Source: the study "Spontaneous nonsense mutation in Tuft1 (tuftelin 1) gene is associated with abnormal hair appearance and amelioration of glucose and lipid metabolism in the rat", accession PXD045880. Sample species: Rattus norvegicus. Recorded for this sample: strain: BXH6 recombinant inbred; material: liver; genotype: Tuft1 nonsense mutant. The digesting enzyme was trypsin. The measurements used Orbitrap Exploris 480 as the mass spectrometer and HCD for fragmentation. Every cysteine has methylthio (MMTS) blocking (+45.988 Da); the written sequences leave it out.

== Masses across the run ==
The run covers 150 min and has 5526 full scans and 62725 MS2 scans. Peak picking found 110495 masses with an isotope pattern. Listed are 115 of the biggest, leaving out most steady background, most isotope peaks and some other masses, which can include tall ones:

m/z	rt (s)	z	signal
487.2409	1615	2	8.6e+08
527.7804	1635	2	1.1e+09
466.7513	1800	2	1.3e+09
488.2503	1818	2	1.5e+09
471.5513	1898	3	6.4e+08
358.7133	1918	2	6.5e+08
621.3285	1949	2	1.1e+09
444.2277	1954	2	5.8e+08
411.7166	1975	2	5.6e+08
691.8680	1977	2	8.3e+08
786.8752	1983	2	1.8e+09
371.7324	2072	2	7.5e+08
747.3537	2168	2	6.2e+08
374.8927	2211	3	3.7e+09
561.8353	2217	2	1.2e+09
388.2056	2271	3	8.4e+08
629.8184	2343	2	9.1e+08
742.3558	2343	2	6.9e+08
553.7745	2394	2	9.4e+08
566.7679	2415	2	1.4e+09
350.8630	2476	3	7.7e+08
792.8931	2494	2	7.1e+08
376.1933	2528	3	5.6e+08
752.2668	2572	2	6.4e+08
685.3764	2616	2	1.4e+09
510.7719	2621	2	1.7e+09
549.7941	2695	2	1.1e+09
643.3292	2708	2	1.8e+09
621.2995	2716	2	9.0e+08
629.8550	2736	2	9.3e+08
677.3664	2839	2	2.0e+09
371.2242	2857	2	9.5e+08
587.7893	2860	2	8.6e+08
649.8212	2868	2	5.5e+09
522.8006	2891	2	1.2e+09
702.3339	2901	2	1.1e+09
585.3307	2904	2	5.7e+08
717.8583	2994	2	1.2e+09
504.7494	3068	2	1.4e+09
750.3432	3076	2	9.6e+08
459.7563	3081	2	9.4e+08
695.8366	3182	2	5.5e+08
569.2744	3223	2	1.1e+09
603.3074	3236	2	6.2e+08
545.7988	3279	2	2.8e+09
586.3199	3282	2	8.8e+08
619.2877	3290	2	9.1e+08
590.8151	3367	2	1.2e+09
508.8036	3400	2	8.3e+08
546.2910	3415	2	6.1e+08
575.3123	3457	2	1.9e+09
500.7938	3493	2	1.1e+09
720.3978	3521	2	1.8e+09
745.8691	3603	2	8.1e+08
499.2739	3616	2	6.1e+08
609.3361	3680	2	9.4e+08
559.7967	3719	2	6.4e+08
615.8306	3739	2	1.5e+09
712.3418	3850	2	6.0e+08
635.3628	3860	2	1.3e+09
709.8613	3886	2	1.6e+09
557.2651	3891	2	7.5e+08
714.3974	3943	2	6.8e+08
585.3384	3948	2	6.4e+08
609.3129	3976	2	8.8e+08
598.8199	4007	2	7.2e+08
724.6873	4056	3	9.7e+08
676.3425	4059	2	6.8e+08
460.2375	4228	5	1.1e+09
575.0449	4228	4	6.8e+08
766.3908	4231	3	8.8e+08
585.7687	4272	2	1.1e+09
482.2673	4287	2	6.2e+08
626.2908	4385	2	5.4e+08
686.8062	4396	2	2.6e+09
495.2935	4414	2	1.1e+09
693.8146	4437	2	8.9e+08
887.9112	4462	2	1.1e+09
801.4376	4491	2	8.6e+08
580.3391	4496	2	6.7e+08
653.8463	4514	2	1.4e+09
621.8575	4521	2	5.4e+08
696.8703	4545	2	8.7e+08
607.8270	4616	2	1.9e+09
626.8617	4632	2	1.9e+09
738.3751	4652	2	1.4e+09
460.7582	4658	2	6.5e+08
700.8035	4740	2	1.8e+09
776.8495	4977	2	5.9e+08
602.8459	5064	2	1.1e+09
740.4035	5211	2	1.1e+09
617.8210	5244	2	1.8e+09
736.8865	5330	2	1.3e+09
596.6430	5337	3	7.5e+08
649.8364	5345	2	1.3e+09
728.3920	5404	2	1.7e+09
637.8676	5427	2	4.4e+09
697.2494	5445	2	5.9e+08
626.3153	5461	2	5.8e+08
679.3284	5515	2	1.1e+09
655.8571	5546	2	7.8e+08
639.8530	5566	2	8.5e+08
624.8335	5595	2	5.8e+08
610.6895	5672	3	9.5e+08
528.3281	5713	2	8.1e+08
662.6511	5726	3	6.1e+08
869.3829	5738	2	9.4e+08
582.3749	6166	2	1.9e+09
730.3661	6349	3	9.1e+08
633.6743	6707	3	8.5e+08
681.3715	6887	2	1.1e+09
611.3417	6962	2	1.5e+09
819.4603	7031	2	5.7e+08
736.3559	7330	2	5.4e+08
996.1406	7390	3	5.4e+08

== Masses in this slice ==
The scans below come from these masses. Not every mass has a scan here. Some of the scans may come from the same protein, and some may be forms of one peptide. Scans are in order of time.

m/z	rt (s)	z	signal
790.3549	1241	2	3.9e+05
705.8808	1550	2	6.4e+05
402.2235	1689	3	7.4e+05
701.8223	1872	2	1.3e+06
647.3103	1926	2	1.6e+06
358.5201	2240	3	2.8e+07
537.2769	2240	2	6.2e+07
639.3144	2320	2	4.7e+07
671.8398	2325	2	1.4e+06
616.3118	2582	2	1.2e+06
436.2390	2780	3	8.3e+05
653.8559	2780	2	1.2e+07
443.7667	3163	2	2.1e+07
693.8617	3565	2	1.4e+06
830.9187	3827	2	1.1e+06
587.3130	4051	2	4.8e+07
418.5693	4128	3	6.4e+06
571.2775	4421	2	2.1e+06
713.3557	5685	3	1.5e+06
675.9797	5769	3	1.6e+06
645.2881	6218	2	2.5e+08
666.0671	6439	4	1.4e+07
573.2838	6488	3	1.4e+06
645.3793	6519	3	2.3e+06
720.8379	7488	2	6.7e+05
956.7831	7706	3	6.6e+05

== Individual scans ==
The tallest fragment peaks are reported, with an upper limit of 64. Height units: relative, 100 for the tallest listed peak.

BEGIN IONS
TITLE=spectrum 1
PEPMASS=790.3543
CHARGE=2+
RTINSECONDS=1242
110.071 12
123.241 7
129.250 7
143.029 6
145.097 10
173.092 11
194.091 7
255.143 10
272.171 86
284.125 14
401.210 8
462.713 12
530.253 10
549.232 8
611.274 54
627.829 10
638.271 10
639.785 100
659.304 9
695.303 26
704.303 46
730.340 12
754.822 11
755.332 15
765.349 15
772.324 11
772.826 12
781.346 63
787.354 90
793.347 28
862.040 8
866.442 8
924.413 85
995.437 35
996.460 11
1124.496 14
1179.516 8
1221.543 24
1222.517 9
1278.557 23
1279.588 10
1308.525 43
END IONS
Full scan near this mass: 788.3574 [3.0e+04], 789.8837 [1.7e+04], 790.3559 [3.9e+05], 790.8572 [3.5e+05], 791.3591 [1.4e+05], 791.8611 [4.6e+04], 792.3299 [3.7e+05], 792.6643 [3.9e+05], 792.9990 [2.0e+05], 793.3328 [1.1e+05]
Candidate: ATEGPEAHGAEEEPR [confident, 99%]
Source protein: STE20-like serine/threonine-protein kinase (Slk, O08815)
Peak annotations: 110.071 -> imm. H, 145.097 -> a_2, 173.092 -> b_2, 255.143 -> y_2-NH3, 272.171 -> y_2, 284.125 -> b_3-H2O, 401.210 -> y_3, 462.713 -> y_8^2, 530.253 -> y_4, 611.274 -> y_11^2, 638.271 -> b_7-H2O, 639.785 -> y_12^2, 659.304 -> y_5, 695.303 -> y_13-H2O^2, 704.303 -> y_13^2, 730.340 -> y_6, 754.822 -> y_14^2, 765.349 -> a_8, 781.346 -> precursor-H2O^2, 787.354 -> y_7, 793.347 -> b_8, 924.413 -> y_8, 995.437 -> y_9, 1124.496 -> y_10, 1221.543 -> y_11, 1278.557 -> y_12, 1308.525 -> b_13

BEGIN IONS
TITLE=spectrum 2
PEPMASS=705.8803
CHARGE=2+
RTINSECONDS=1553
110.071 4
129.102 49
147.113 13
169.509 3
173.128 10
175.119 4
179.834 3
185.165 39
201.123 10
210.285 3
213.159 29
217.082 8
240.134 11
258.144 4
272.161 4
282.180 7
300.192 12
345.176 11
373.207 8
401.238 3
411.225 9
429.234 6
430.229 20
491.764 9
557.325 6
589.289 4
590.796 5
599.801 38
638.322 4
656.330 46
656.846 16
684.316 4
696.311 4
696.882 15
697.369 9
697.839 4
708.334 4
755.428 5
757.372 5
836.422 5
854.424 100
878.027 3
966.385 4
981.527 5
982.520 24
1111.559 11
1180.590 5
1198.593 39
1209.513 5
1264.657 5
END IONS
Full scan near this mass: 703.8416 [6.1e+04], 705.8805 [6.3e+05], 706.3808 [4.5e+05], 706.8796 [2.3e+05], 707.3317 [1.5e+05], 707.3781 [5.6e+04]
Candidate: VLSEKPTPEGPEK [confident, 99%]
Source protein: STE20-like serine/threonine-protein kinase (Slk, O08815)
Peak annotations: 129.102 -> y_1-H2O, 147.113 -> y_1, 173.128 -> internal-LS-CO, 185.165 -> a_2, 201.123 -> internal-LS, 213.159 -> b_2, 217.082 -> internal-SE, 258.144 -> y_2-H2O, 282.180 -> b_3-H2O, 300.192 -> b_3, 345.176 -> internal-SEK, 373.207 -> y_3, 401.238 -> a_4, 411.225 -> b_4-H2O, 429.234 -> b_4, 430.229 -> y_4, 491.764 -> y_9^2, 557.325 -> b_5, 590.796 -> y_11-H2O^2, 599.801 -> y_11^2, 656.330 -> y_6, 697.369 -> precursor-NH3^2, 755.428 -> b_7, 757.372 -> y_7, 854.424 -> y_8, 981.527 -> b_9, 982.520 -> y_9, 1111.559 -> y_10, 1180.590 -> y_11-H2O, 1198.593 -> y_11

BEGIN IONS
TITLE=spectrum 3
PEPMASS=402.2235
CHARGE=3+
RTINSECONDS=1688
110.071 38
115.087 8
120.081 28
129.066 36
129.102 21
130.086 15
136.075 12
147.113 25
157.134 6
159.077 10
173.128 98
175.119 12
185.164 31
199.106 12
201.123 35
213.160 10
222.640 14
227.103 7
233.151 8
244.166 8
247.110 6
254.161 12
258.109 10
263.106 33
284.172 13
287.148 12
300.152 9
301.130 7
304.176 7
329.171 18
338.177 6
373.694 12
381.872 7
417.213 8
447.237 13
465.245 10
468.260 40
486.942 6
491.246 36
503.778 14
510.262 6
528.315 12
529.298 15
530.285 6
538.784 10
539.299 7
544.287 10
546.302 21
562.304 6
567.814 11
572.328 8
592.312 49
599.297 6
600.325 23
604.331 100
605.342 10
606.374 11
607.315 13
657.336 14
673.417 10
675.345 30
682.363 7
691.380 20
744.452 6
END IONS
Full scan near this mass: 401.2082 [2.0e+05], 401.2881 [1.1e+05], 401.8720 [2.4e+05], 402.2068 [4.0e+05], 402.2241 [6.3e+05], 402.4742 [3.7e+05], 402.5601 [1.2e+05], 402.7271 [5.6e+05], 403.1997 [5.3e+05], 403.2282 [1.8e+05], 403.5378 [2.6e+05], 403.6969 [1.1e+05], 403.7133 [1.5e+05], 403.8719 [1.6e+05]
Candidate: AARPPLHWEK [possible, 45%]
Source protein: Pleckstrin homology and RhoGEF domain containing G3 (Plekhg3, A0ABK0LLV4), if the peptide is right
Peak annotations: 110.071 -> imm. H, 115.087 -> a_2, 129.102 -> y_1-H2O, 130.086 -> y_1-NH3, 147.113 -> y_1, 300.152 -> y_4^2, 599.297 -> y_4, 606.374 -> b_6

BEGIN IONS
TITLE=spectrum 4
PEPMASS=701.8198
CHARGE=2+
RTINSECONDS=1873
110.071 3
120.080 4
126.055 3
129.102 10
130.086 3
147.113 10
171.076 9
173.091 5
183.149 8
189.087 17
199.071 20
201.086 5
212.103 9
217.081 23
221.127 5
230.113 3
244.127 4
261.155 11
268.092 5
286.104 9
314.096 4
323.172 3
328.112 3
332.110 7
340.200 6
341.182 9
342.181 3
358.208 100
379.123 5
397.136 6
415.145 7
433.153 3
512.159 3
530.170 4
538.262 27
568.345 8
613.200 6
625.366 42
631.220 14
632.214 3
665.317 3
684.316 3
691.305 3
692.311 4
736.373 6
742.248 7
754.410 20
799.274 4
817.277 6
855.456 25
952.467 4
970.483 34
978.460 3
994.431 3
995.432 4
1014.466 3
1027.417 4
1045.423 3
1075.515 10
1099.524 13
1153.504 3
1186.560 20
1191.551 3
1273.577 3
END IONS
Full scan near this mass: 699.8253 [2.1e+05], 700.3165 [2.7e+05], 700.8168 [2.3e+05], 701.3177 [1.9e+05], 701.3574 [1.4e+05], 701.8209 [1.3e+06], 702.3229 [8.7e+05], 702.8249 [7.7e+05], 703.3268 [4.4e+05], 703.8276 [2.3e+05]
Candidate: ESSEDTEGPLPNK [confident, 99%]
Source protein: Protein SON (Son, F1MAQ7)
Peak annotations: 129.102 -> y_1-H2O, 130.086 -> y_1-NH3, 147.113 -> y_1, 189.087 -> a_2, 199.071 -> b_2-H2O, 212.103 -> internal-PN, 217.081 -> b_2, 244.127 -> y_2-NH3, 261.155 -> y_2, 286.104 -> b_3-H2O, 314.096 -> internal-SED-H2O, 332.110 -> internal-SED, 340.200 -> y_3-H2O, 341.182 -> y_3-NH3, 358.208 -> y_3, 415.145 -> b_4-H2O, 433.153 -> b_4, 530.170 -> b_5-H2O, 568.345 -> y_5, 625.366 -> y_6, 631.220 -> b_6-H2O, 754.410 -> y_7, 817.277 -> b_8-H2O, 855.456 -> y_8, 952.467 -> y_9-H2O, 970.483 -> y_9, 1027.417 -> b_10-H2O, 1045.423 -> b_10, 1099.524 -> y_10, 1186.560 -> y_11

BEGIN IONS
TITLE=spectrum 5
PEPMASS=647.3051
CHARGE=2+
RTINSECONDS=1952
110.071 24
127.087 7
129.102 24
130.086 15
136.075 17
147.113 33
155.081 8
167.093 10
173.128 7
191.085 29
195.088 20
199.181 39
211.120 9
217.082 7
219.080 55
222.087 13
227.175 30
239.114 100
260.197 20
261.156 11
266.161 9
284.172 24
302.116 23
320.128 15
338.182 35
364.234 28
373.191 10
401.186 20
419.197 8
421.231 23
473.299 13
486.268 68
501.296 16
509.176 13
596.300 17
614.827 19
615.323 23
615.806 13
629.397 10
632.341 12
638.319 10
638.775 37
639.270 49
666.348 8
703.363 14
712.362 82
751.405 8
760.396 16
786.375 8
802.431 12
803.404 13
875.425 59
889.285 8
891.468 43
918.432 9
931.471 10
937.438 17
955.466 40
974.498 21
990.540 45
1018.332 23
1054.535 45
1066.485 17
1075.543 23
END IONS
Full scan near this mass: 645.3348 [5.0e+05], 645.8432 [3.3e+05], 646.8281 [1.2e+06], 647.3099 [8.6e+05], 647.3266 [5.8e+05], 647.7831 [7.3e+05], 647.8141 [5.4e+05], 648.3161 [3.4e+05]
Candidate: M[Oxidation]ATVYPEPQNK [probable, 90%]
Source protein: NADP-dependent malic enzyme (Me1, P13697)
Peak annotations: 129.102 -> y_1-H2O, 130.086 -> y_1-NH3, 136.075 -> imm. Y, 147.113 -> y_1, 155.081 -> b_2-CH4SO, 191.085 -> a_2, 219.080 -> b_2, 261.156 -> y_2, 302.116 -> b_3-H2O, 320.128 -> b_3, 401.186 -> b_4-H2O, 419.197 -> b_4, 486.268 -> y_4, 712.362 -> y_6, 875.425 -> y_7, 974.498 -> y_8, 1075.543 -> y_9

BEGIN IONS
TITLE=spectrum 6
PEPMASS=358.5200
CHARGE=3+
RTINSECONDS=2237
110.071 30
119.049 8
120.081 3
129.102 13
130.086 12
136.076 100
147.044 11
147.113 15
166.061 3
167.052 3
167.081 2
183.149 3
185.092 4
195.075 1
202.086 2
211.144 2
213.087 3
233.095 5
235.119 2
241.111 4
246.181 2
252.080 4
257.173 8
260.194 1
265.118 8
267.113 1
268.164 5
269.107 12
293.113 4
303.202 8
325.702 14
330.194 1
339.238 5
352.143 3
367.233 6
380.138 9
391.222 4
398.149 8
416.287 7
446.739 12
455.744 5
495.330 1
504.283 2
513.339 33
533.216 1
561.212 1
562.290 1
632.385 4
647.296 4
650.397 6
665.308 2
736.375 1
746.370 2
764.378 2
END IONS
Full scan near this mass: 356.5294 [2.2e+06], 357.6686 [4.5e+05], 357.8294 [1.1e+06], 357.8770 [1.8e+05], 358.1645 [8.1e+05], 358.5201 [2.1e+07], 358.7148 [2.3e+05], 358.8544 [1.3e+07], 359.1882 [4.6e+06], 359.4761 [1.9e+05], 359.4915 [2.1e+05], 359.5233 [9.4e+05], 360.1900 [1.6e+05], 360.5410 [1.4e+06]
Candidate: YEMHPLGVK [confident, 99%]
Source protein: D-beta-hydroxybutyrate dehydrogenase, mitochondrial (Bdh1, P29147)
Peak annotations: 110.071 -> imm. H, 129.102 -> y_1-H2O, 130.086 -> y_1-NH3, 136.076 -> imm. Y, 147.113 -> y_1, 183.149 -> internal-PL-CO, 211.144 -> internal-PL, 235.119 -> internal-HP, 241.111 -> internal-MH-CO, 246.181 -> y_2, 257.173 -> y_5^2, 265.118 -> a_2, 268.164 -> internal-PLG, 269.107 -> internal-MH, 293.113 -> b_2, 303.202 -> y_3, 325.702 -> y_6^2, 367.233 -> internal-PLGV, 380.138 -> internal-EMH-H2O, 391.222 -> y_7^2, 398.149 -> internal-EMH, 416.287 -> y_4, 446.739 -> y_8-H2O^2, 455.744 -> y_8^2, 513.339 -> y_5, 533.216 -> a_4, 561.212 -> b_4, 650.397 -> y_6

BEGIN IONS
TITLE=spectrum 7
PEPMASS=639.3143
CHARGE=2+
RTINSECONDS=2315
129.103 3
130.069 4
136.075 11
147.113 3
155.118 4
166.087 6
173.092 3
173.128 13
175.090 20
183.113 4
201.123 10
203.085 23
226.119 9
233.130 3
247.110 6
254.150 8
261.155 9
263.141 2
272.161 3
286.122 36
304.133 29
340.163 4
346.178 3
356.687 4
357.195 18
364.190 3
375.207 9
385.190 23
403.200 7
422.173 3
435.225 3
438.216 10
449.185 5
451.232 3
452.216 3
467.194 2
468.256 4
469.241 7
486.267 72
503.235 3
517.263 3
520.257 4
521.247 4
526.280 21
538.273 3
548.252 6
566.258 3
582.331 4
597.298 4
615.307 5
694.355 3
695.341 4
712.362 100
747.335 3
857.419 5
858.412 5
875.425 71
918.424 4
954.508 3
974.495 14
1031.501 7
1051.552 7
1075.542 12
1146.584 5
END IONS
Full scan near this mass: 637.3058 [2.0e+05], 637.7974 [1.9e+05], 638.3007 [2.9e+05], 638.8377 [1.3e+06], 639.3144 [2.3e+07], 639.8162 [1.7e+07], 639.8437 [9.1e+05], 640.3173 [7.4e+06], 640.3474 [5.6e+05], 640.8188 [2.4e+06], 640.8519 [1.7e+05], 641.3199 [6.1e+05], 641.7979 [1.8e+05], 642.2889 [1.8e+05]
Compared with scan 5, the neutral mass is about 15.98 Da lighter. Recurring here: scan 5's y_1, y_2, y_4, y_6, y_7, y_8 and y_9.
Candidate: MATVYPEPQNK [confident, 99%]
Source protein: NADP-dependent malic enzyme (Me1, P13697)
Peak annotations: 129.103 -> y_1-H2O, 136.075 -> imm. Y, 147.113 -> y_1, 173.092 -> internal-AT, 173.128 -> internal-TV-CO, 175.090 -> a_2, 183.113 -> internal-TV-H2O, 201.123 -> internal-TV, 203.085 -> b_2, 226.119 -> internal-PQ, 254.150 -> internal-ATV-H2O, 261.155 -> y_2, 263.141 -> internal-VY, 272.161 -> internal-ATV, 286.122 -> b_3-H2O, 304.133 -> b_3, 340.163 -> internal-PQN, 356.687 -> y_6^2, 375.207 -> a_4, 385.190 -> b_4-H2O, 403.200 -> b_4, 435.225 -> internal-ATVY, 438.216 -> y_7^2, 452.216 -> internal-PEPQ, 468.256 -> y_4-H2O, 469.241 -> y_4-NH3, 486.267 -> y_4, 538.273 -> y_9^2, 548.252 -> b_5-H2O, 566.258 -> b_5, 597.298 -> y_5-H2O, 615.307 -> y_5, 694.355 -> y_6-H2O, 695.341 -> y_6-NH3, 712.362 -> y_6, 857.419 -> y_7-H2O, 875.425 -> y_7, 974.495 -> y_8, 1075.542 -> y_9, 1146.584 -> y_10

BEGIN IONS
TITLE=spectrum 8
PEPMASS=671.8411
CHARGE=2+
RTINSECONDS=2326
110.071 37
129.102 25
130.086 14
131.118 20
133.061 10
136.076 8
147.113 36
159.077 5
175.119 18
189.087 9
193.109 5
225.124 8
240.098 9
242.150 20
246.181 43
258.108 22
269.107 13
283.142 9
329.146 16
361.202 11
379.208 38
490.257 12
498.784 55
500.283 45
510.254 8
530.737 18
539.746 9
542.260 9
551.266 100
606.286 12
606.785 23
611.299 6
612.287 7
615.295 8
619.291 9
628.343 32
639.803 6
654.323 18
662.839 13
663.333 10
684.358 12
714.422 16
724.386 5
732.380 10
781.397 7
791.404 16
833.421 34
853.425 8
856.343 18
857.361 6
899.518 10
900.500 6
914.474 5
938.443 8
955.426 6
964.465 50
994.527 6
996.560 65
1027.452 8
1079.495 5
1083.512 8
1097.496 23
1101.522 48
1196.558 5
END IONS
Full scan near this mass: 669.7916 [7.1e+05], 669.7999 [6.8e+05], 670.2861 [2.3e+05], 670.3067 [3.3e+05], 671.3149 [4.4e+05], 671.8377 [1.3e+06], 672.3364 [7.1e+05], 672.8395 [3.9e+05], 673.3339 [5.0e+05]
Candidate: LQHMTLEEDVK [confident, 99%]
Source protein: N-acylneuraminate-9-phosphatase (Nanp, Q5M969)
Peak annotations: 110.071 -> imm. H, 129.102 -> y_1-H2O, 130.086 -> y_1-NH3, 147.113 -> y_1, 225.124 -> b_2-NH3, 242.150 -> b_2, 246.181 -> y_2, 269.107 -> internal-HM, 361.202 -> y_3, 379.208 -> b_3, 490.257 -> y_4, 510.254 -> b_4, 542.260 -> y_9-H2O^2, 551.266 -> y_9^2, 606.286 -> y_10-H2O^2, 606.785 -> y_10-NH3^2, 611.299 -> b_5, 615.295 -> y_10^2, 619.291 -> y_5, 662.839 -> precursor-H2O^2, 663.333 -> precursor-NH3^2, 724.386 -> b_6, 732.380 -> y_6, 833.421 -> y_7, 853.425 -> b_7, 964.465 -> y_8, 1079.495 -> b_9-H2O, 1083.512 -> y_9-H2O, 1097.496 -> b_9, 1101.522 -> y_9, 1196.558 -> b_10

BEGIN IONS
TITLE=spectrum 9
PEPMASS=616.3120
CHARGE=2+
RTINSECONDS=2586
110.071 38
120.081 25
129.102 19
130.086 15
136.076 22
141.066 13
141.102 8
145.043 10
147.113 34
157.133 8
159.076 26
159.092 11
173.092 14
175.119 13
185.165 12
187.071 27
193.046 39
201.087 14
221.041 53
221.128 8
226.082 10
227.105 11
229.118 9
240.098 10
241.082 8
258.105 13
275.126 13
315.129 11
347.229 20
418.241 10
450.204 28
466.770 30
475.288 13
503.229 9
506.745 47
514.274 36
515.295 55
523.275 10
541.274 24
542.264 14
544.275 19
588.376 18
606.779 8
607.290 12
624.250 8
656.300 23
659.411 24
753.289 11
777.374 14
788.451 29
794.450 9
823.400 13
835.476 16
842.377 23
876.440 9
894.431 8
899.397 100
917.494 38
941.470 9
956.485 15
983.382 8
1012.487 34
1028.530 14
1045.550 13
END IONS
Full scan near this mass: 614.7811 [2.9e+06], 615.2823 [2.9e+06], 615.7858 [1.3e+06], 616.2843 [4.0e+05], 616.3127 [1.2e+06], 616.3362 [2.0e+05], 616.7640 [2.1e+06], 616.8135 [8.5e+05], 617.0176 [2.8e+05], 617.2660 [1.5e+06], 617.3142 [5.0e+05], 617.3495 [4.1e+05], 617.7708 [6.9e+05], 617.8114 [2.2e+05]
Candidate: GEQEEALQSLK [confident, 99%]
Source protein: Interferon-induced protein with tetratricopeptide repeats 1B-like (Ifit1bl, A0ABK0L9D4)
Peak annotations: 129.102 -> y_1-H2O, 130.086 -> y_1-NH3, 147.113 -> y_1, 159.076 -> a_2, 187.071 -> b_2, 315.129 -> b_3, 347.229 -> y_3, 475.288 -> y_4, 514.274 -> y_9-H2O^2, 523.275 -> y_9^2, 588.376 -> y_5, 659.411 -> y_6, 788.451 -> y_7, 917.494 -> y_8, 1028.530 -> y_9-NH3, 1045.550 -> y_9
Probable second peptide in the scan: CALGWDHQEK (2+), giving 221.041 -> b_2, 541.274 -> y_4, 656.300 -> y_5, 842.377 -> y_6, 899.397 -> y_7, 1012.487 -> y_8

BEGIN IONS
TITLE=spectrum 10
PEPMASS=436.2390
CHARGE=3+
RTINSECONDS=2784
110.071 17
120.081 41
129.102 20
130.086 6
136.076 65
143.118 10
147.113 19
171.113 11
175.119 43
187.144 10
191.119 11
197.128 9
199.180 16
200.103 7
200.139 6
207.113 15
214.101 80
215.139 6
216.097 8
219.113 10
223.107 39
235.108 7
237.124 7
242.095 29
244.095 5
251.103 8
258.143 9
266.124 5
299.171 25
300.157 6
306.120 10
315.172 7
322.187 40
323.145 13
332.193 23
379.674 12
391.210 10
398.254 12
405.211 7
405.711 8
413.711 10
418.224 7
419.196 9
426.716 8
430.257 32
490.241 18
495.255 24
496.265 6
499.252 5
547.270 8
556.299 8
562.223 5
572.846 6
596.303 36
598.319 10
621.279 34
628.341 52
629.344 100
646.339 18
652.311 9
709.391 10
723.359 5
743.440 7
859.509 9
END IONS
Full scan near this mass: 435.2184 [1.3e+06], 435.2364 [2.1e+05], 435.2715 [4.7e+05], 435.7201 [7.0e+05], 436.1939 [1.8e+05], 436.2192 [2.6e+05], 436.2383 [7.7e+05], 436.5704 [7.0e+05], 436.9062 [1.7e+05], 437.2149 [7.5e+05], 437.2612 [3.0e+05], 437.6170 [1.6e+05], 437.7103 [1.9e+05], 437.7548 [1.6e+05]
Candidate: VAQVAEITYGQK [confident, 99%]
Source protein: Erlin-2 (Erlin2, B5DEH2)
Peak annotations: 129.102 -> y_1-H2O, 130.086 -> y_1-NH3, 136.076 -> imm. Y, 143.118 -> a_2, 147.113 -> y_1, 171.113 -> b_2, 258.143 -> y_2-NH3, 299.171 -> b_3, 300.157 -> internal-VAE, 332.193 -> y_3, 495.255 -> y_4, 596.303 -> y_5, 598.319 -> b_6, 709.391 -> y_6

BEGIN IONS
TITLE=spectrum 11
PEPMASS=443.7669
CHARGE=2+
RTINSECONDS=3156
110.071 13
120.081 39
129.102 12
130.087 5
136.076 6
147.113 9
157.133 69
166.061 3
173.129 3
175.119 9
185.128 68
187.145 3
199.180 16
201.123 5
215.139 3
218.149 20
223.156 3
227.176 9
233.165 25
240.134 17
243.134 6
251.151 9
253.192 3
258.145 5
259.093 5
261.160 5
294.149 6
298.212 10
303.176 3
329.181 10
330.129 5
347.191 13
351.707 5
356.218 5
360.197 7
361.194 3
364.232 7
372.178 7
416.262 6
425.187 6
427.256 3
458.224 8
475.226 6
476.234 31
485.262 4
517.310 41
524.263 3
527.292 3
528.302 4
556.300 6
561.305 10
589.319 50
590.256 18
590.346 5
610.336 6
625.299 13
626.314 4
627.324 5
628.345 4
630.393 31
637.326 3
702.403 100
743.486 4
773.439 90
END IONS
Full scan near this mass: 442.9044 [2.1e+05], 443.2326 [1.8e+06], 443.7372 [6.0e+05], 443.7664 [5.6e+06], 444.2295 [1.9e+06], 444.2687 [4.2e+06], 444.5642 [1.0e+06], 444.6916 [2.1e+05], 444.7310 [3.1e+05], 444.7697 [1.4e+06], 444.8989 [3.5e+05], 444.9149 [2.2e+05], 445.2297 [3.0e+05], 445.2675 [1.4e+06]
Candidate: IALLEEAK [probable, 95%]
Source protein: Radixin (Rdx, Q5PQK5)
Peak annotations: 129.102 -> y_1-H2O, 130.087 -> y_1-NH3, 147.113 -> y_1, 157.133 -> a_2, 185.128 -> b_2, 199.180 -> internal-LL-CO, 201.123 -> y_2-NH3, 215.139 -> internal-LE-CO, 218.149 -> y_2, 227.176 -> internal-LL, 243.134 -> internal-LE, 259.093 -> internal-EE, 298.212 -> b_3, 329.181 -> y_3-H2O, 330.129 -> internal-EEA, 347.191 -> y_3, 351.707 -> y_6^2, 356.218 -> internal-LLE, 372.178 -> internal-LEE, 427.256 -> internal-ALLE, 458.224 -> y_4-H2O, 476.234 -> y_4, 485.262 -> internal-LLEE, 589.319 -> y_5, 702.403 -> y_6, 773.439 -> y_7

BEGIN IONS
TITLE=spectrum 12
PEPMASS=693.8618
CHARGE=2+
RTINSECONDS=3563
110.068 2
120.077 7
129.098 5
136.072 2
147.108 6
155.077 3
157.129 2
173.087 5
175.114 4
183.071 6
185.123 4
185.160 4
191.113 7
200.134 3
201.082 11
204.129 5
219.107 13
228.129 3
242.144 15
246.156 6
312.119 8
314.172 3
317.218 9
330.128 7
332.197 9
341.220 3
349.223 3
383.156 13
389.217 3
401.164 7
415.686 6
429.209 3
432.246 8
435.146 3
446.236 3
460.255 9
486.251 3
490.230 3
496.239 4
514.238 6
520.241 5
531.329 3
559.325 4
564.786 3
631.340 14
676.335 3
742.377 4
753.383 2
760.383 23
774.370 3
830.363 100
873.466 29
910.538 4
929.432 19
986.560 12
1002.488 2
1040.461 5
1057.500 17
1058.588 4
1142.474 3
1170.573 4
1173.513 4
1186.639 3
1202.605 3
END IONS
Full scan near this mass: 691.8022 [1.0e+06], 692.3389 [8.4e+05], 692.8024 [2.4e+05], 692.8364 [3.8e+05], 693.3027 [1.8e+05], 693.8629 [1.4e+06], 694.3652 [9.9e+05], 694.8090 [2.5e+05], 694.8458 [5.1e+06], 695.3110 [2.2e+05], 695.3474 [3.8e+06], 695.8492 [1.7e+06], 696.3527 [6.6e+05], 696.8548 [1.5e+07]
Candidate: EAEALIEGEQLGK [confident, 99%]
Source protein: Interferon-induced protein with tetratricopeptide repeats 1B-like (Ifit1bl, A0ABK0L9D4)
Peak annotations: 312.119 -> b_3-H2O, 314.172 -> internal-EAL, 317.218 -> y_3, 330.128 -> b_3, 383.156 -> b_4-H2O, 401.164 -> b_4, 496.239 -> b_5-H2O, 631.340 -> y_6, 742.377 -> y_7-H2O, 760.383 -> y_7, 873.466 -> y_8, 986.560 -> y_9, 1186.639 -> y_11

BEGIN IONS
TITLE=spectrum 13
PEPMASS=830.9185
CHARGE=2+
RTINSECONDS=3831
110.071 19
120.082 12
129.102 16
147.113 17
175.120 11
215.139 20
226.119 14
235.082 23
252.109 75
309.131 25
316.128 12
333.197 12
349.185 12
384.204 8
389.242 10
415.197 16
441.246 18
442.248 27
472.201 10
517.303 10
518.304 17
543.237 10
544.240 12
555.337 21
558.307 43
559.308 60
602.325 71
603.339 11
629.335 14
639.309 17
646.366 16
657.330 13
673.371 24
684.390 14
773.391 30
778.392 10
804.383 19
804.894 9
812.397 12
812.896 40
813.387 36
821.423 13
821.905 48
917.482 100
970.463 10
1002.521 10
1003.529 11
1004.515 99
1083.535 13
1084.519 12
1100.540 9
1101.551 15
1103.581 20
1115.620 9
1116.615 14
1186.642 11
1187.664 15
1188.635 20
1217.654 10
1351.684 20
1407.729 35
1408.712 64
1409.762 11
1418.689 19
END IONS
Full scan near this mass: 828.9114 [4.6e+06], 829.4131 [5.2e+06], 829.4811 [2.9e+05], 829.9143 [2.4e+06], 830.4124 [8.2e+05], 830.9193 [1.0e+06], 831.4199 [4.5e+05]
Candidate: EISGGNVSPFAPGVSSR [confident, 99%]
Source protein: HEAT repeat containing 5B (Heatr5b, A0ABK0LGW6)
Peak annotations: 120.082 -> imm. F, 175.120 -> y_1, 215.139 -> a_2, 226.119 -> internal-APG, 316.128 -> internal-SGGN, 349.185 -> y_3, 602.325 -> y_6, 639.309 -> b_7-H2O, 657.330 -> b_7, 673.371 -> y_7, 821.905 -> precursor-H2O^2, 917.482 -> y_9, 970.463 -> b_10-H2O, 1004.515 -> y_10, 1103.581 -> y_11, 1418.689 -> y_15

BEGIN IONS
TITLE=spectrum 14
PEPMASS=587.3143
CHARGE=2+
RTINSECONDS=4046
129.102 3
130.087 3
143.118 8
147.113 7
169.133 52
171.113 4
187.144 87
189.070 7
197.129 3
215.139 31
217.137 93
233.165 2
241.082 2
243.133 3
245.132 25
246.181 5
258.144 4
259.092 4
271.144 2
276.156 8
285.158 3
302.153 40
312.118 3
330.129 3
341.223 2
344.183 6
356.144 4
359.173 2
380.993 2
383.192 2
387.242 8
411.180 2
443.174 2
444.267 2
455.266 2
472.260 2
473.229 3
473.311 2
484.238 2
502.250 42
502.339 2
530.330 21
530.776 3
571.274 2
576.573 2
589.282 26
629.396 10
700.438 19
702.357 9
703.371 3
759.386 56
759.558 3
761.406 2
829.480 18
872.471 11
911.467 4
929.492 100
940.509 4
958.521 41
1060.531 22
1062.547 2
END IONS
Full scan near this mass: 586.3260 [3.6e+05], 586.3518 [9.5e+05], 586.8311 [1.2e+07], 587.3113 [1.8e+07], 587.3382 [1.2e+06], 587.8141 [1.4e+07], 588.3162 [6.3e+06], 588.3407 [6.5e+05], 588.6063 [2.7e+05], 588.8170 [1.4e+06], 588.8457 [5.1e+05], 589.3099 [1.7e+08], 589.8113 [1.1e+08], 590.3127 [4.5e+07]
Candidate: IMGLGLSPEEK [confident, 99%]
Source protein: Apoptosis-inducing factor 1, mitochondrial (Aifm1, Q9JM53)
Peak annotations: 129.102 -> y_1-H2O, 130.087 -> y_1-NH3, 143.118 -> internal-GL-CO, 147.113 -> y_1, 171.113 -> internal-GL, 189.070 -> internal-MG, 217.137 -> a_2, 241.082 -> internal-EE-H2O, 245.132 -> b_2, 258.144 -> y_2-H2O, 259.092 -> internal-EE, 276.156 -> y_2, 302.153 -> b_3, 356.144 -> internal-PEE, 359.173 -> internal-MGLG, 443.174 -> internal-SPEE, 444.267 -> a_5, 472.260 -> b_5, 484.238 -> y_4-H2O, 502.250 -> y_4, 530.776 -> y_10^2, 571.274 -> y_5-H2O, 589.282 -> y_5, 759.386 -> y_7, 872.471 -> y_8, 929.492 -> y_9, 1060.531 -> y_10
Probable second peptide in the scan: TLEEAVGNIVK (2+), giving 215.139 -> b_2, 246.181 -> y_2, 344.183 -> b_3, 473.311 -> y_4, 530.330 -> y_5, 629.396 -> y_6, 700.438 -> y_7, 829.480 -> y_8, 958.521 -> y_9

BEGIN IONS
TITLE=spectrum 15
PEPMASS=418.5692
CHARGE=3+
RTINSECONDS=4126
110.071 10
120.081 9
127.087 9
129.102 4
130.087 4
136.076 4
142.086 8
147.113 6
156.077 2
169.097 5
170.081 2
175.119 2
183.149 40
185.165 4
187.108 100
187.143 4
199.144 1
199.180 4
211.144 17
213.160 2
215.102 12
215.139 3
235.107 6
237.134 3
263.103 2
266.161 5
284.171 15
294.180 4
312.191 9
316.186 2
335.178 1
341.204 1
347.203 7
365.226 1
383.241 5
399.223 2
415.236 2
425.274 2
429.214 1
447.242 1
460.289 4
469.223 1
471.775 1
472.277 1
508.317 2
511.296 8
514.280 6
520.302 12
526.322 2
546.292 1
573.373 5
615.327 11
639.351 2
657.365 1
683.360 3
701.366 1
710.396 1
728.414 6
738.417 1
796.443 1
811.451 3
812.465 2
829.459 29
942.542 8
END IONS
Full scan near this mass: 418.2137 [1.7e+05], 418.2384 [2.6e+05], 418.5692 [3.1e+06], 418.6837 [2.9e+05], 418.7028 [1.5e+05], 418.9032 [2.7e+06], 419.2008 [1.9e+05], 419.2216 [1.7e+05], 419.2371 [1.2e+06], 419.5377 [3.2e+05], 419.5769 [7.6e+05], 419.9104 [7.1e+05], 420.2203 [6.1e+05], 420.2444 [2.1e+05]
Candidate: DVPLTLTMVHK [confident, 99%]
Source protein: Corticosteroid-binding globulin (Serpina6, P31211)
Peak annotations: 110.071 -> imm. H, 129.102 -> y_1-H2O, 130.087 -> y_1-NH3, 147.113 -> y_1, 183.149 -> internal-PL-CO, 187.108 -> a_2, 187.143 -> internal-LT-CO, 211.144 -> internal-PL, 215.102 -> b_2, 215.139 -> internal-LT, 237.134 -> internal-VH, 266.161 -> y_2-H2O, 284.171 -> y_2, 294.180 -> internal-PLT-H2O, 312.191 -> internal-PLT, 316.186 -> internal-TLT, 347.203 -> y_9^3, 383.241 -> y_3, 415.236 -> y_7^2, 425.274 -> internal-PLTL, 469.223 -> internal-TMVH, 471.775 -> y_8^2, 511.296 -> y_9-H2O^2, 514.280 -> y_4, 520.302 -> y_9^2, 526.322 -> internal-PLTLT, 615.327 -> y_5, 657.365 -> internal-PLTLTM, 710.396 -> y_6-H2O, 728.414 -> y_6, 811.451 -> y_7-H2O, 829.459 -> y_7, 942.542 -> y_8

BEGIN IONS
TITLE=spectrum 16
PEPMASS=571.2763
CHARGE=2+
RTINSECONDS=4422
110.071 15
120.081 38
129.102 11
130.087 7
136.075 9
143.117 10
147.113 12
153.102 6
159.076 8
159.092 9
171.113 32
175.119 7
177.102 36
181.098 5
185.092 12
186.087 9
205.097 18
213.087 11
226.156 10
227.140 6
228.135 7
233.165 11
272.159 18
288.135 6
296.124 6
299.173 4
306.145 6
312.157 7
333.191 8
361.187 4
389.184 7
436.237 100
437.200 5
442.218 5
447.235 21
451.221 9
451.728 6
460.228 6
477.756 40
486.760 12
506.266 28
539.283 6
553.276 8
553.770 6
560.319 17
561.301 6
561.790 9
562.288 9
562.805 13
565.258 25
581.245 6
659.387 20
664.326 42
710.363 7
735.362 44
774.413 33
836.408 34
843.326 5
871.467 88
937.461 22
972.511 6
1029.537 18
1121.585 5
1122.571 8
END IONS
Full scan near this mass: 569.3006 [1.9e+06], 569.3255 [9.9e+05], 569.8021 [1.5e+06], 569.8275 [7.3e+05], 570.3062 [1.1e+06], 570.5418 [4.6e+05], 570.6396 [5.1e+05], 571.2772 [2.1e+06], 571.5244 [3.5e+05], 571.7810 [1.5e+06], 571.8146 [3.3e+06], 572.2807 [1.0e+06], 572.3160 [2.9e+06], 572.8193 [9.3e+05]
Candidate: GFTTAVQCLR [confident, 99%]
Source protein: 1-acylglycerol-3-phosphate O-acyltransferase 3 (Predicted), isoform CRA_b (Agpat3, A6JK33)
Peak annotations: 120.081 -> imm. F, 175.119 -> y_1, 177.102 -> a_2, 205.097 -> b_2, 272.159 -> internal-TAV, 288.135 -> b_3-H2O, 299.173 -> internal-AVQ, 306.145 -> b_3, 389.184 -> b_4-H2O, 437.200 -> y_3, 460.228 -> y_8-H2O^2, 565.258 -> y_4, 664.326 -> y_5, 735.362 -> y_6, 836.408 -> y_7, 937.461 -> y_8

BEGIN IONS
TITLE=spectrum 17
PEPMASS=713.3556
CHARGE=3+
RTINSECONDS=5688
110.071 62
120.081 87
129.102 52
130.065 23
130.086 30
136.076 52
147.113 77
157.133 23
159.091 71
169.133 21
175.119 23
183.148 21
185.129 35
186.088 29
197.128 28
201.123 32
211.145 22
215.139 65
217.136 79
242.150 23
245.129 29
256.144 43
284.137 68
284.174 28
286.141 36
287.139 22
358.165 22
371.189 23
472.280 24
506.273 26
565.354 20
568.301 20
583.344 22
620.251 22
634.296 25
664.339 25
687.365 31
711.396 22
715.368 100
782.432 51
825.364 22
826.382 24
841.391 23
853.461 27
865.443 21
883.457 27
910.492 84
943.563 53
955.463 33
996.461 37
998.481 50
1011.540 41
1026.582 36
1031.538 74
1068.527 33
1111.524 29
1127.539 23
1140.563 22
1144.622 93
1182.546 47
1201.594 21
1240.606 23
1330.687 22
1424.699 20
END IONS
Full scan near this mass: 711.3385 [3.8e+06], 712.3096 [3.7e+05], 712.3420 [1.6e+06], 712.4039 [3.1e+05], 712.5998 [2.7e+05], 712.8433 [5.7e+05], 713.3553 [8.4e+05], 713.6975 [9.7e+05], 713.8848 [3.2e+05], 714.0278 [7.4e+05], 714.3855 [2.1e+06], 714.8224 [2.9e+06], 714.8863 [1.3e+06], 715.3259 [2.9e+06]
Candidate: FPLEDIPADETGAAQWLHK [confident, 99%]
Source protein: 1-acylglycerol-3-phosphate O-acyltransferase 3 (Predicted), isoform CRA_b (Agpat3, A6JK33)
Peak annotations: 110.071 -> imm. H, 120.081 -> imm. F, 129.102 -> y_1-H2O, 130.086 -> y_1-NH3, 147.113 -> y_1, 159.091 -> imm. W, 183.148 -> internal-PL-CO, 211.145 -> internal-PL, 217.136 -> a_2, 245.129 -> b_2, 284.174 -> y_2, 358.165 -> internal-LED, 506.273 -> y_9^2, 568.301 -> internal-PLEDI, 583.344 -> y_4, 664.339 -> y_18^3, 711.396 -> y_5, 715.368 -> b_6, 782.432 -> y_6, 853.461 -> y_7, 865.443 -> b_8-H2O, 883.457 -> b_8, 910.492 -> y_8, 998.481 -> b_9, 1011.540 -> y_9, 1127.539 -> b_10

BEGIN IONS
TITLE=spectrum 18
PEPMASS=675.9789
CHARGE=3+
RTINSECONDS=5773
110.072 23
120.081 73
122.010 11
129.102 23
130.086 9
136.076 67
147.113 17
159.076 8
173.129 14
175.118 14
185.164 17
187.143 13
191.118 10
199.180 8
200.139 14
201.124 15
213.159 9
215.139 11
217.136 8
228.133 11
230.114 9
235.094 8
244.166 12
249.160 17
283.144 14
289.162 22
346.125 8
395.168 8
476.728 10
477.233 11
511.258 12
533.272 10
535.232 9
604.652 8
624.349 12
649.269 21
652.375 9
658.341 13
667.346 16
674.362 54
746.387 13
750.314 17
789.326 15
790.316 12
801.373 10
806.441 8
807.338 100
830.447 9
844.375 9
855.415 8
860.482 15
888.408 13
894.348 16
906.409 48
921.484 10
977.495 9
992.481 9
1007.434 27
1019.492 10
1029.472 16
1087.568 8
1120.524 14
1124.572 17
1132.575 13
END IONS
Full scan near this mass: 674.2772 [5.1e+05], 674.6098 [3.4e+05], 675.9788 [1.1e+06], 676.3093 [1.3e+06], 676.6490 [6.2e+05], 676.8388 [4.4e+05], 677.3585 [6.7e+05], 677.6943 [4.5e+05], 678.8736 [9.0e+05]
Candidate: YLQQPDCLLVGTNMDNR [confident, 99%]
Source protein: Glycerol-3-phosphate phosphatase (Pgp, D3ZDK7)
Peak annotations: 136.076 -> imm. Y, 159.076 -> internal-GT, 175.118 -> y_1, 185.164 -> internal-LV-CO, 213.159 -> internal-LV, 249.160 -> a_2, 289.162 -> y_2, 395.168 -> y_7-H2O^2, 533.272 -> b_4, 535.232 -> y_4, 649.269 -> y_5, 750.314 -> y_6, 789.326 -> y_7-H2O, 790.316 -> y_7-NH3, 807.338 -> y_7, 888.408 -> y_8-H2O, 894.348 -> b_7, 906.409 -> y_8, 1007.434 -> b_8, 1019.492 -> y_9, 1120.524 -> b_9, 1132.575 -> y_10

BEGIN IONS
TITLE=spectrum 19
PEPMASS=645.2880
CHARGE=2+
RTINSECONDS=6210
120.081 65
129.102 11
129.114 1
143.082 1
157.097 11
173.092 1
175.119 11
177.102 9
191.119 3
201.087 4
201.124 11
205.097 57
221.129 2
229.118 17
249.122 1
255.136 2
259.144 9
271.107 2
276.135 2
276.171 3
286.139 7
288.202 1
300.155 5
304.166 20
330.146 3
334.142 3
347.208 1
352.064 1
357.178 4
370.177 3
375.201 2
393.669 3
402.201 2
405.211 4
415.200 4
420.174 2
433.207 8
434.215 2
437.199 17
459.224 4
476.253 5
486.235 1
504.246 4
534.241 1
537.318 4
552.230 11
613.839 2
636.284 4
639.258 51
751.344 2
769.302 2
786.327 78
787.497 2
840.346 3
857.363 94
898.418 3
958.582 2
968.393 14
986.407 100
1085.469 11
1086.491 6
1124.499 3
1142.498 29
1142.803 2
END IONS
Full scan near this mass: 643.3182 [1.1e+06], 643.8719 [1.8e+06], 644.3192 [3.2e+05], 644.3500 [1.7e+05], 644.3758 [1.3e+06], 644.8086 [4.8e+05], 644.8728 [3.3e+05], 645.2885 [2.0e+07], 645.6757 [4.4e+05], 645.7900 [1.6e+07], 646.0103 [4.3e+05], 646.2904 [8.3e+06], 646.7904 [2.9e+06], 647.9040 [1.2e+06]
Candidate: FGVEAFSDCLR [confident, 99%]
Source protein: D-beta-hydroxybutyrate dehydrogenase, mitochondrial (Bdh1, P29147)
Peak annotations: 120.081 -> imm. F, 129.102 -> internal-GV-CO, 129.114 -> imm. R, 157.097 -> internal-GV, 173.092 -> internal-EA-CO, 175.119 -> y_1, 177.102 -> a_2, 201.087 -> internal-EA, 201.124 -> internal-VE-CO, 205.097 -> b_2, 229.118 -> internal-VE, 276.171 -> a_3, 286.139 -> internal-GVE, 288.202 -> y_2, 300.155 -> internal-VEA, 304.166 -> b_3, 352.064 -> internal-SDC, 357.178 -> internal-GVEA, 393.669 -> y_6^2, 405.211 -> a_4, 415.200 -> b_4-H2O, 420.174 -> y_3-NH3, 433.207 -> b_4, 437.199 -> y_3, 476.253 -> a_5, 486.235 -> b_5-H2O, 504.246 -> b_5, 534.241 -> y_9-H2O^2, 552.230 -> y_4, 636.284 -> precursor-H2O^2, 639.258 -> y_5, 769.302 -> y_6-NH3, 786.327 -> y_6, 840.346 -> y_7-NH3, 857.363 -> y_7, 968.393 -> y_8-H2O, 986.407 -> y_8, 1085.469 -> y_9, 1142.498 -> y_10

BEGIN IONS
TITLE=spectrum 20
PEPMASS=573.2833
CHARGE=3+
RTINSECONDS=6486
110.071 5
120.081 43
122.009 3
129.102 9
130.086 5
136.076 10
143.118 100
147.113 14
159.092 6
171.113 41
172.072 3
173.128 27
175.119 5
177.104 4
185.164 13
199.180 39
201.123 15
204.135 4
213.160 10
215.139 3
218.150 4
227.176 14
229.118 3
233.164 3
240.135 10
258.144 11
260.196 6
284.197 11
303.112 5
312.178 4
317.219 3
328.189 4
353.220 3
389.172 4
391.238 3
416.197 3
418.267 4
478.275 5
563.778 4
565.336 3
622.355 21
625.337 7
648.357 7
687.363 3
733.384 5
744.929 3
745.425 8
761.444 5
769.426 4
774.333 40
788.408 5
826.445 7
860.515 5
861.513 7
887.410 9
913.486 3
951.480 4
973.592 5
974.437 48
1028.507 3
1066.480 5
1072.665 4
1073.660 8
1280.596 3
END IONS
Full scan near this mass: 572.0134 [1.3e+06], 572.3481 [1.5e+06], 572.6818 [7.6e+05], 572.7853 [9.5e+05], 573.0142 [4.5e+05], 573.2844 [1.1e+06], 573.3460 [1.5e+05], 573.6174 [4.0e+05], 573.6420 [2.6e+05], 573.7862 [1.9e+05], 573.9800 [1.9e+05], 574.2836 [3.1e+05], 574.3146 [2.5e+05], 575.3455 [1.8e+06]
Candidate: AVLVTGCDSGFGFSLAK [confident, 99%]
Source protein: D-beta-hydroxybutyrate dehydrogenase, mitochondrial (Bdh1, P29147)
Peak annotations: 120.081 -> imm. F, 129.102 -> y_1-H2O, 130.086 -> y_1-NH3, 143.118 -> a_2, 147.113 -> y_1, 171.113 -> b_2, 185.164 -> internal-VL-CO, 201.123 -> y_2-NH3, 213.160 -> internal-VL, 218.150 -> y_2, 240.135 -> internal-VTG-H2O, 258.144 -> internal-VTG, 284.197 -> b_3, 418.267 -> y_4, 565.336 -> y_5, 622.355 -> y_6, 769.426 -> y_7, 826.445 -> y_8, 913.486 -> y_9, 1028.507 -> y_10

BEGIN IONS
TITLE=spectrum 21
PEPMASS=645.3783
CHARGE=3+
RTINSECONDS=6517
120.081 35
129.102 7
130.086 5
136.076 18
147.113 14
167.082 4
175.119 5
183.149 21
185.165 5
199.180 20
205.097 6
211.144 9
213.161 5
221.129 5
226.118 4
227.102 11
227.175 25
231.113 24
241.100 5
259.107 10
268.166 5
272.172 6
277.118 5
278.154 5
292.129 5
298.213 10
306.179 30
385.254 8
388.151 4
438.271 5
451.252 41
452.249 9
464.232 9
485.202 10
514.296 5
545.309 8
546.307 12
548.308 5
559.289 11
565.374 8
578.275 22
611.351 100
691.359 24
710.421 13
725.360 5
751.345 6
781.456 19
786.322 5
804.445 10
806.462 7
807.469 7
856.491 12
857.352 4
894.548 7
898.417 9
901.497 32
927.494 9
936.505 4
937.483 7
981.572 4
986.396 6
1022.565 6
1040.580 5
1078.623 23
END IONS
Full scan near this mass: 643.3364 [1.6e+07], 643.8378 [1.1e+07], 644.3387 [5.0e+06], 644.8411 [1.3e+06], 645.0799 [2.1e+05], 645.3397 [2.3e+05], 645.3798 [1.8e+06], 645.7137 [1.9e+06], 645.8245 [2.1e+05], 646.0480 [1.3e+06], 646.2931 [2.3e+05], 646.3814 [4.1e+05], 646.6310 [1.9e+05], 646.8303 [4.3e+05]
Candidate: LLAPGIYQPSLAVPELPR [confident, 99%]
Source protein: Nudix hydrolase 8 (Nudt8, A0ABK0LSJ3)
Peak annotations: 136.076 -> imm. Y, 175.119 -> y_1, 183.149 -> internal-LP-CO, 199.180 -> a_2, 211.144 -> internal-LP, 226.118 -> internal-QP, 227.102 -> internal-PE, 227.175 -> b_2, 268.166 -> internal-PGI, 272.172 -> y_2, 292.129 -> internal-YQ, 298.213 -> b_3, 306.179 -> y_5^2, 385.254 -> y_3, 514.296 -> y_4, 546.307 -> y_15^3, 559.289 -> internal-PGIYQ, 565.374 -> b_6, 611.351 -> y_5, 710.421 -> y_6, 781.456 -> y_7, 856.491 -> b_8, 894.548 -> y_8, 981.572 -> y_9, 1022.565 -> b_10-H2O, 1040.580 -> b_10, 1078.623 -> y_10

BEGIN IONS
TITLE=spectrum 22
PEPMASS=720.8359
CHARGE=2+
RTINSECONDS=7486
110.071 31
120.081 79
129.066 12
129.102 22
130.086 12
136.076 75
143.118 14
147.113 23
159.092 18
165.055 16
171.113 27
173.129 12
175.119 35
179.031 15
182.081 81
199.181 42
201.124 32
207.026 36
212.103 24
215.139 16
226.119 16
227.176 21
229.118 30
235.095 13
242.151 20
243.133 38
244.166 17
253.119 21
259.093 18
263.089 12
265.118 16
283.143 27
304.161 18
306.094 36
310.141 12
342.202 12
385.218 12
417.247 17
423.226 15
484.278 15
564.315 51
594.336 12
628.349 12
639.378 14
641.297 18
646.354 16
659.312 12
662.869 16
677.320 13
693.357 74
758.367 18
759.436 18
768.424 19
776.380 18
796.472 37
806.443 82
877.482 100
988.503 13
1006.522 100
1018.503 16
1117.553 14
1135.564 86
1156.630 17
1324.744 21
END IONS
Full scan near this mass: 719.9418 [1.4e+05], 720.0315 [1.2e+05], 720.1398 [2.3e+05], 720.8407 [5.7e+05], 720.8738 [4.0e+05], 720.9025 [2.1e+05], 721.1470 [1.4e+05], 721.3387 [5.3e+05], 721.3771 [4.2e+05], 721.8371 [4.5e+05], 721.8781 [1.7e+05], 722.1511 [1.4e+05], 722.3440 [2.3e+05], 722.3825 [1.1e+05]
Candidate: GCVEEALEFLER [probable, 90%]
Source protein: Interferon-induced protein with tetratricopeptide repeats 1B-like (Ifit1bl, A0ABK0L9D4)
Peak annotations: 120.081 -> imm. F, 175.119 -> y_1, 179.031 -> a_2, 201.124 -> internal-VE-CO, 207.026 -> b_2, 215.139 -> internal-LE-CO, 229.118 -> internal-VE, 243.133 -> internal-LE, 259.093 -> internal-EE, 304.161 -> y_2, 306.094 -> b_3, 417.247 -> y_3, 564.315 -> y_4, 693.357 -> y_5, 806.443 -> y_6, 877.482 -> y_7, 988.503 -> y_8-H2O, 1006.522 -> y_8, 1117.553 -> y_9-H2O, 1135.564 -> y_9

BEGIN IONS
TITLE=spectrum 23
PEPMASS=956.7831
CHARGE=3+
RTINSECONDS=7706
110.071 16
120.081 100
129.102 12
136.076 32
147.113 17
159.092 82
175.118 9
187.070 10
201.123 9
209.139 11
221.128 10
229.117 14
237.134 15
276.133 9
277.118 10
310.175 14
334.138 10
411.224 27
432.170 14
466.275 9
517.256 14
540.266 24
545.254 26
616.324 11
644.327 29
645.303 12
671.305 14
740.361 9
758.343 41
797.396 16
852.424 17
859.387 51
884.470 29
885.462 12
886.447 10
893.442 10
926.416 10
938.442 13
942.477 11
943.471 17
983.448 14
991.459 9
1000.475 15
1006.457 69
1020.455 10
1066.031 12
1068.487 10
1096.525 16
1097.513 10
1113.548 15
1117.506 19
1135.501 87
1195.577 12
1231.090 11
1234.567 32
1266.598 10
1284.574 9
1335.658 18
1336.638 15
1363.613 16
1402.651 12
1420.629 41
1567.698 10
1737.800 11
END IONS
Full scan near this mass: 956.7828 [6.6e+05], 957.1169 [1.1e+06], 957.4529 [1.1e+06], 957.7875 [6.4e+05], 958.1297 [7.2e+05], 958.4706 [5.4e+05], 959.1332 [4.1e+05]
Candidate: GMWGLVNNAGISTFGEVEFTSMETYK [confident, 99%]
Source protein: D-beta-hydroxybutyrate dehydrogenase, mitochondrial (Bdh1, P29147)
Peak annotations: 120.081 -> imm. F, 129.102 -> y_1-H2O, 136.076 -> imm. Y, 147.113 -> y_1, 159.092 -> imm. W, 187.070 -> internal-GE, 201.123 -> internal-IS, 229.117 -> internal-EV, 277.118 -> internal-EF, 310.175 -> y_2, 334.138 -> internal-FGE, 411.224 -> y_3, 432.170 -> b_4, 517.256 -> a_5, 540.266 -> y_4, 545.254 -> b_5, 616.324 -> a_6, 644.327 -> b_6, 671.305 -> y_5, 740.361 -> b_7-H2O, 758.343 -> y_6, 859.387 -> y_7, 926.416 -> b_9-NH3, 983.448 -> b_10-NH3, 1000.475 -> b_10, 1006.457 -> y_8, 1096.525 -> b_11-NH3, 1113.548 -> b_11, 1135.501 -> y_9, 1234.567 -> y_10, 1363.613 -> y_11, 1420.629 -> y_12, 1567.698 -> y_13

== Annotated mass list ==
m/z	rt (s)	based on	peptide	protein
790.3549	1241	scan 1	ATEGPEAHGAEEEPR	Slk
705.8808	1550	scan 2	VLSEKPTPEGPEK	Slk
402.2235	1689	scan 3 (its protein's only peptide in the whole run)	AARPPLHWEK (only a guess)	Plekhg3, if the peptide is right (rests on one peptide)
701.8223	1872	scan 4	ESSEDTEGPLPNK	Son
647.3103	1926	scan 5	M[Oxidation]ATVYPEPQNK	Me1
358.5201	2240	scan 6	YEMHPLGVK	Bdh1
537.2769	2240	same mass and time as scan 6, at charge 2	YEMHPLGVK	Bdh1
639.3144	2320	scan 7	MATVYPEPQNK	Me1
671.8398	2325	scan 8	LQHMTLEEDVK	Nanp
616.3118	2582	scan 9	GEQEEALQSLK	Ifit1bl
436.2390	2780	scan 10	VAQVAEITYGQK	Erlin2
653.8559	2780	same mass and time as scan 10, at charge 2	VAQVAEITYGQK	Erlin2
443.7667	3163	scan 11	IALLEEAK	Rdx
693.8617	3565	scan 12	EAEALIEGEQLGK	Ifit1bl
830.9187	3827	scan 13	EISGGNVSPFAPGVSSR	Heatr5b
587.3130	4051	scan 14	IMGLGLSPEEK	Aifm1
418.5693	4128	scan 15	DVPLTLTMVHK	Serpina6
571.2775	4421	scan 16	GFTTAVQCLR	Agpat3
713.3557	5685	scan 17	FPLEDIPADETGAAQWLHK	Agpat3
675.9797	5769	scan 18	YLQQPDCLLVGTNMDNR	Pgp
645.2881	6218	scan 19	FGVEAFSDCLR	Bdh1
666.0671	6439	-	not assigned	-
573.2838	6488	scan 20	AVLVTGCDSGFGFSLAK	Bdh1
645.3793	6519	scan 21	LLAPGIYQPSLAVPELPR	Nudt8
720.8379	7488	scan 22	GCVEEALEFLER	Ifit1bl
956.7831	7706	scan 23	GMWGLVNNAGISTFGEVEFTSMETYK	Bdh1

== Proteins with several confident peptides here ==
- Scans 1 and 2: 2 peptides of STE20-like serine/threonine-protein kinase (Slk, O08815). These scans cover residues 380-392 and 585-599 of its 1206 residues.
- Scans 6, 19, 20 and 23: 4 peptides of D-beta-hydroxybutyrate dehydrogenase, mitochondrial (Bdh1, P29147). These scans cover residues 57-73, 137-162 and 213-232 of its 343 residues.
- Scans 9, 12 and 22: 3 peptides of Interferon-induced protein with tetratricopeptide repeats 1B-like (Ifit1bl, A0ABK0L9D4). These scans cover residues 88-111 and 277-288 of its 487 residues.
- Scans 16 and 17: 2 peptides of 1-acylglycerol-3-phosphate O-acyltransferase 3 (Predicted), isoform CRA_b (Agpat3, A6JK33). These scans cover residues 210-219 and 258-276 of its 376 residues.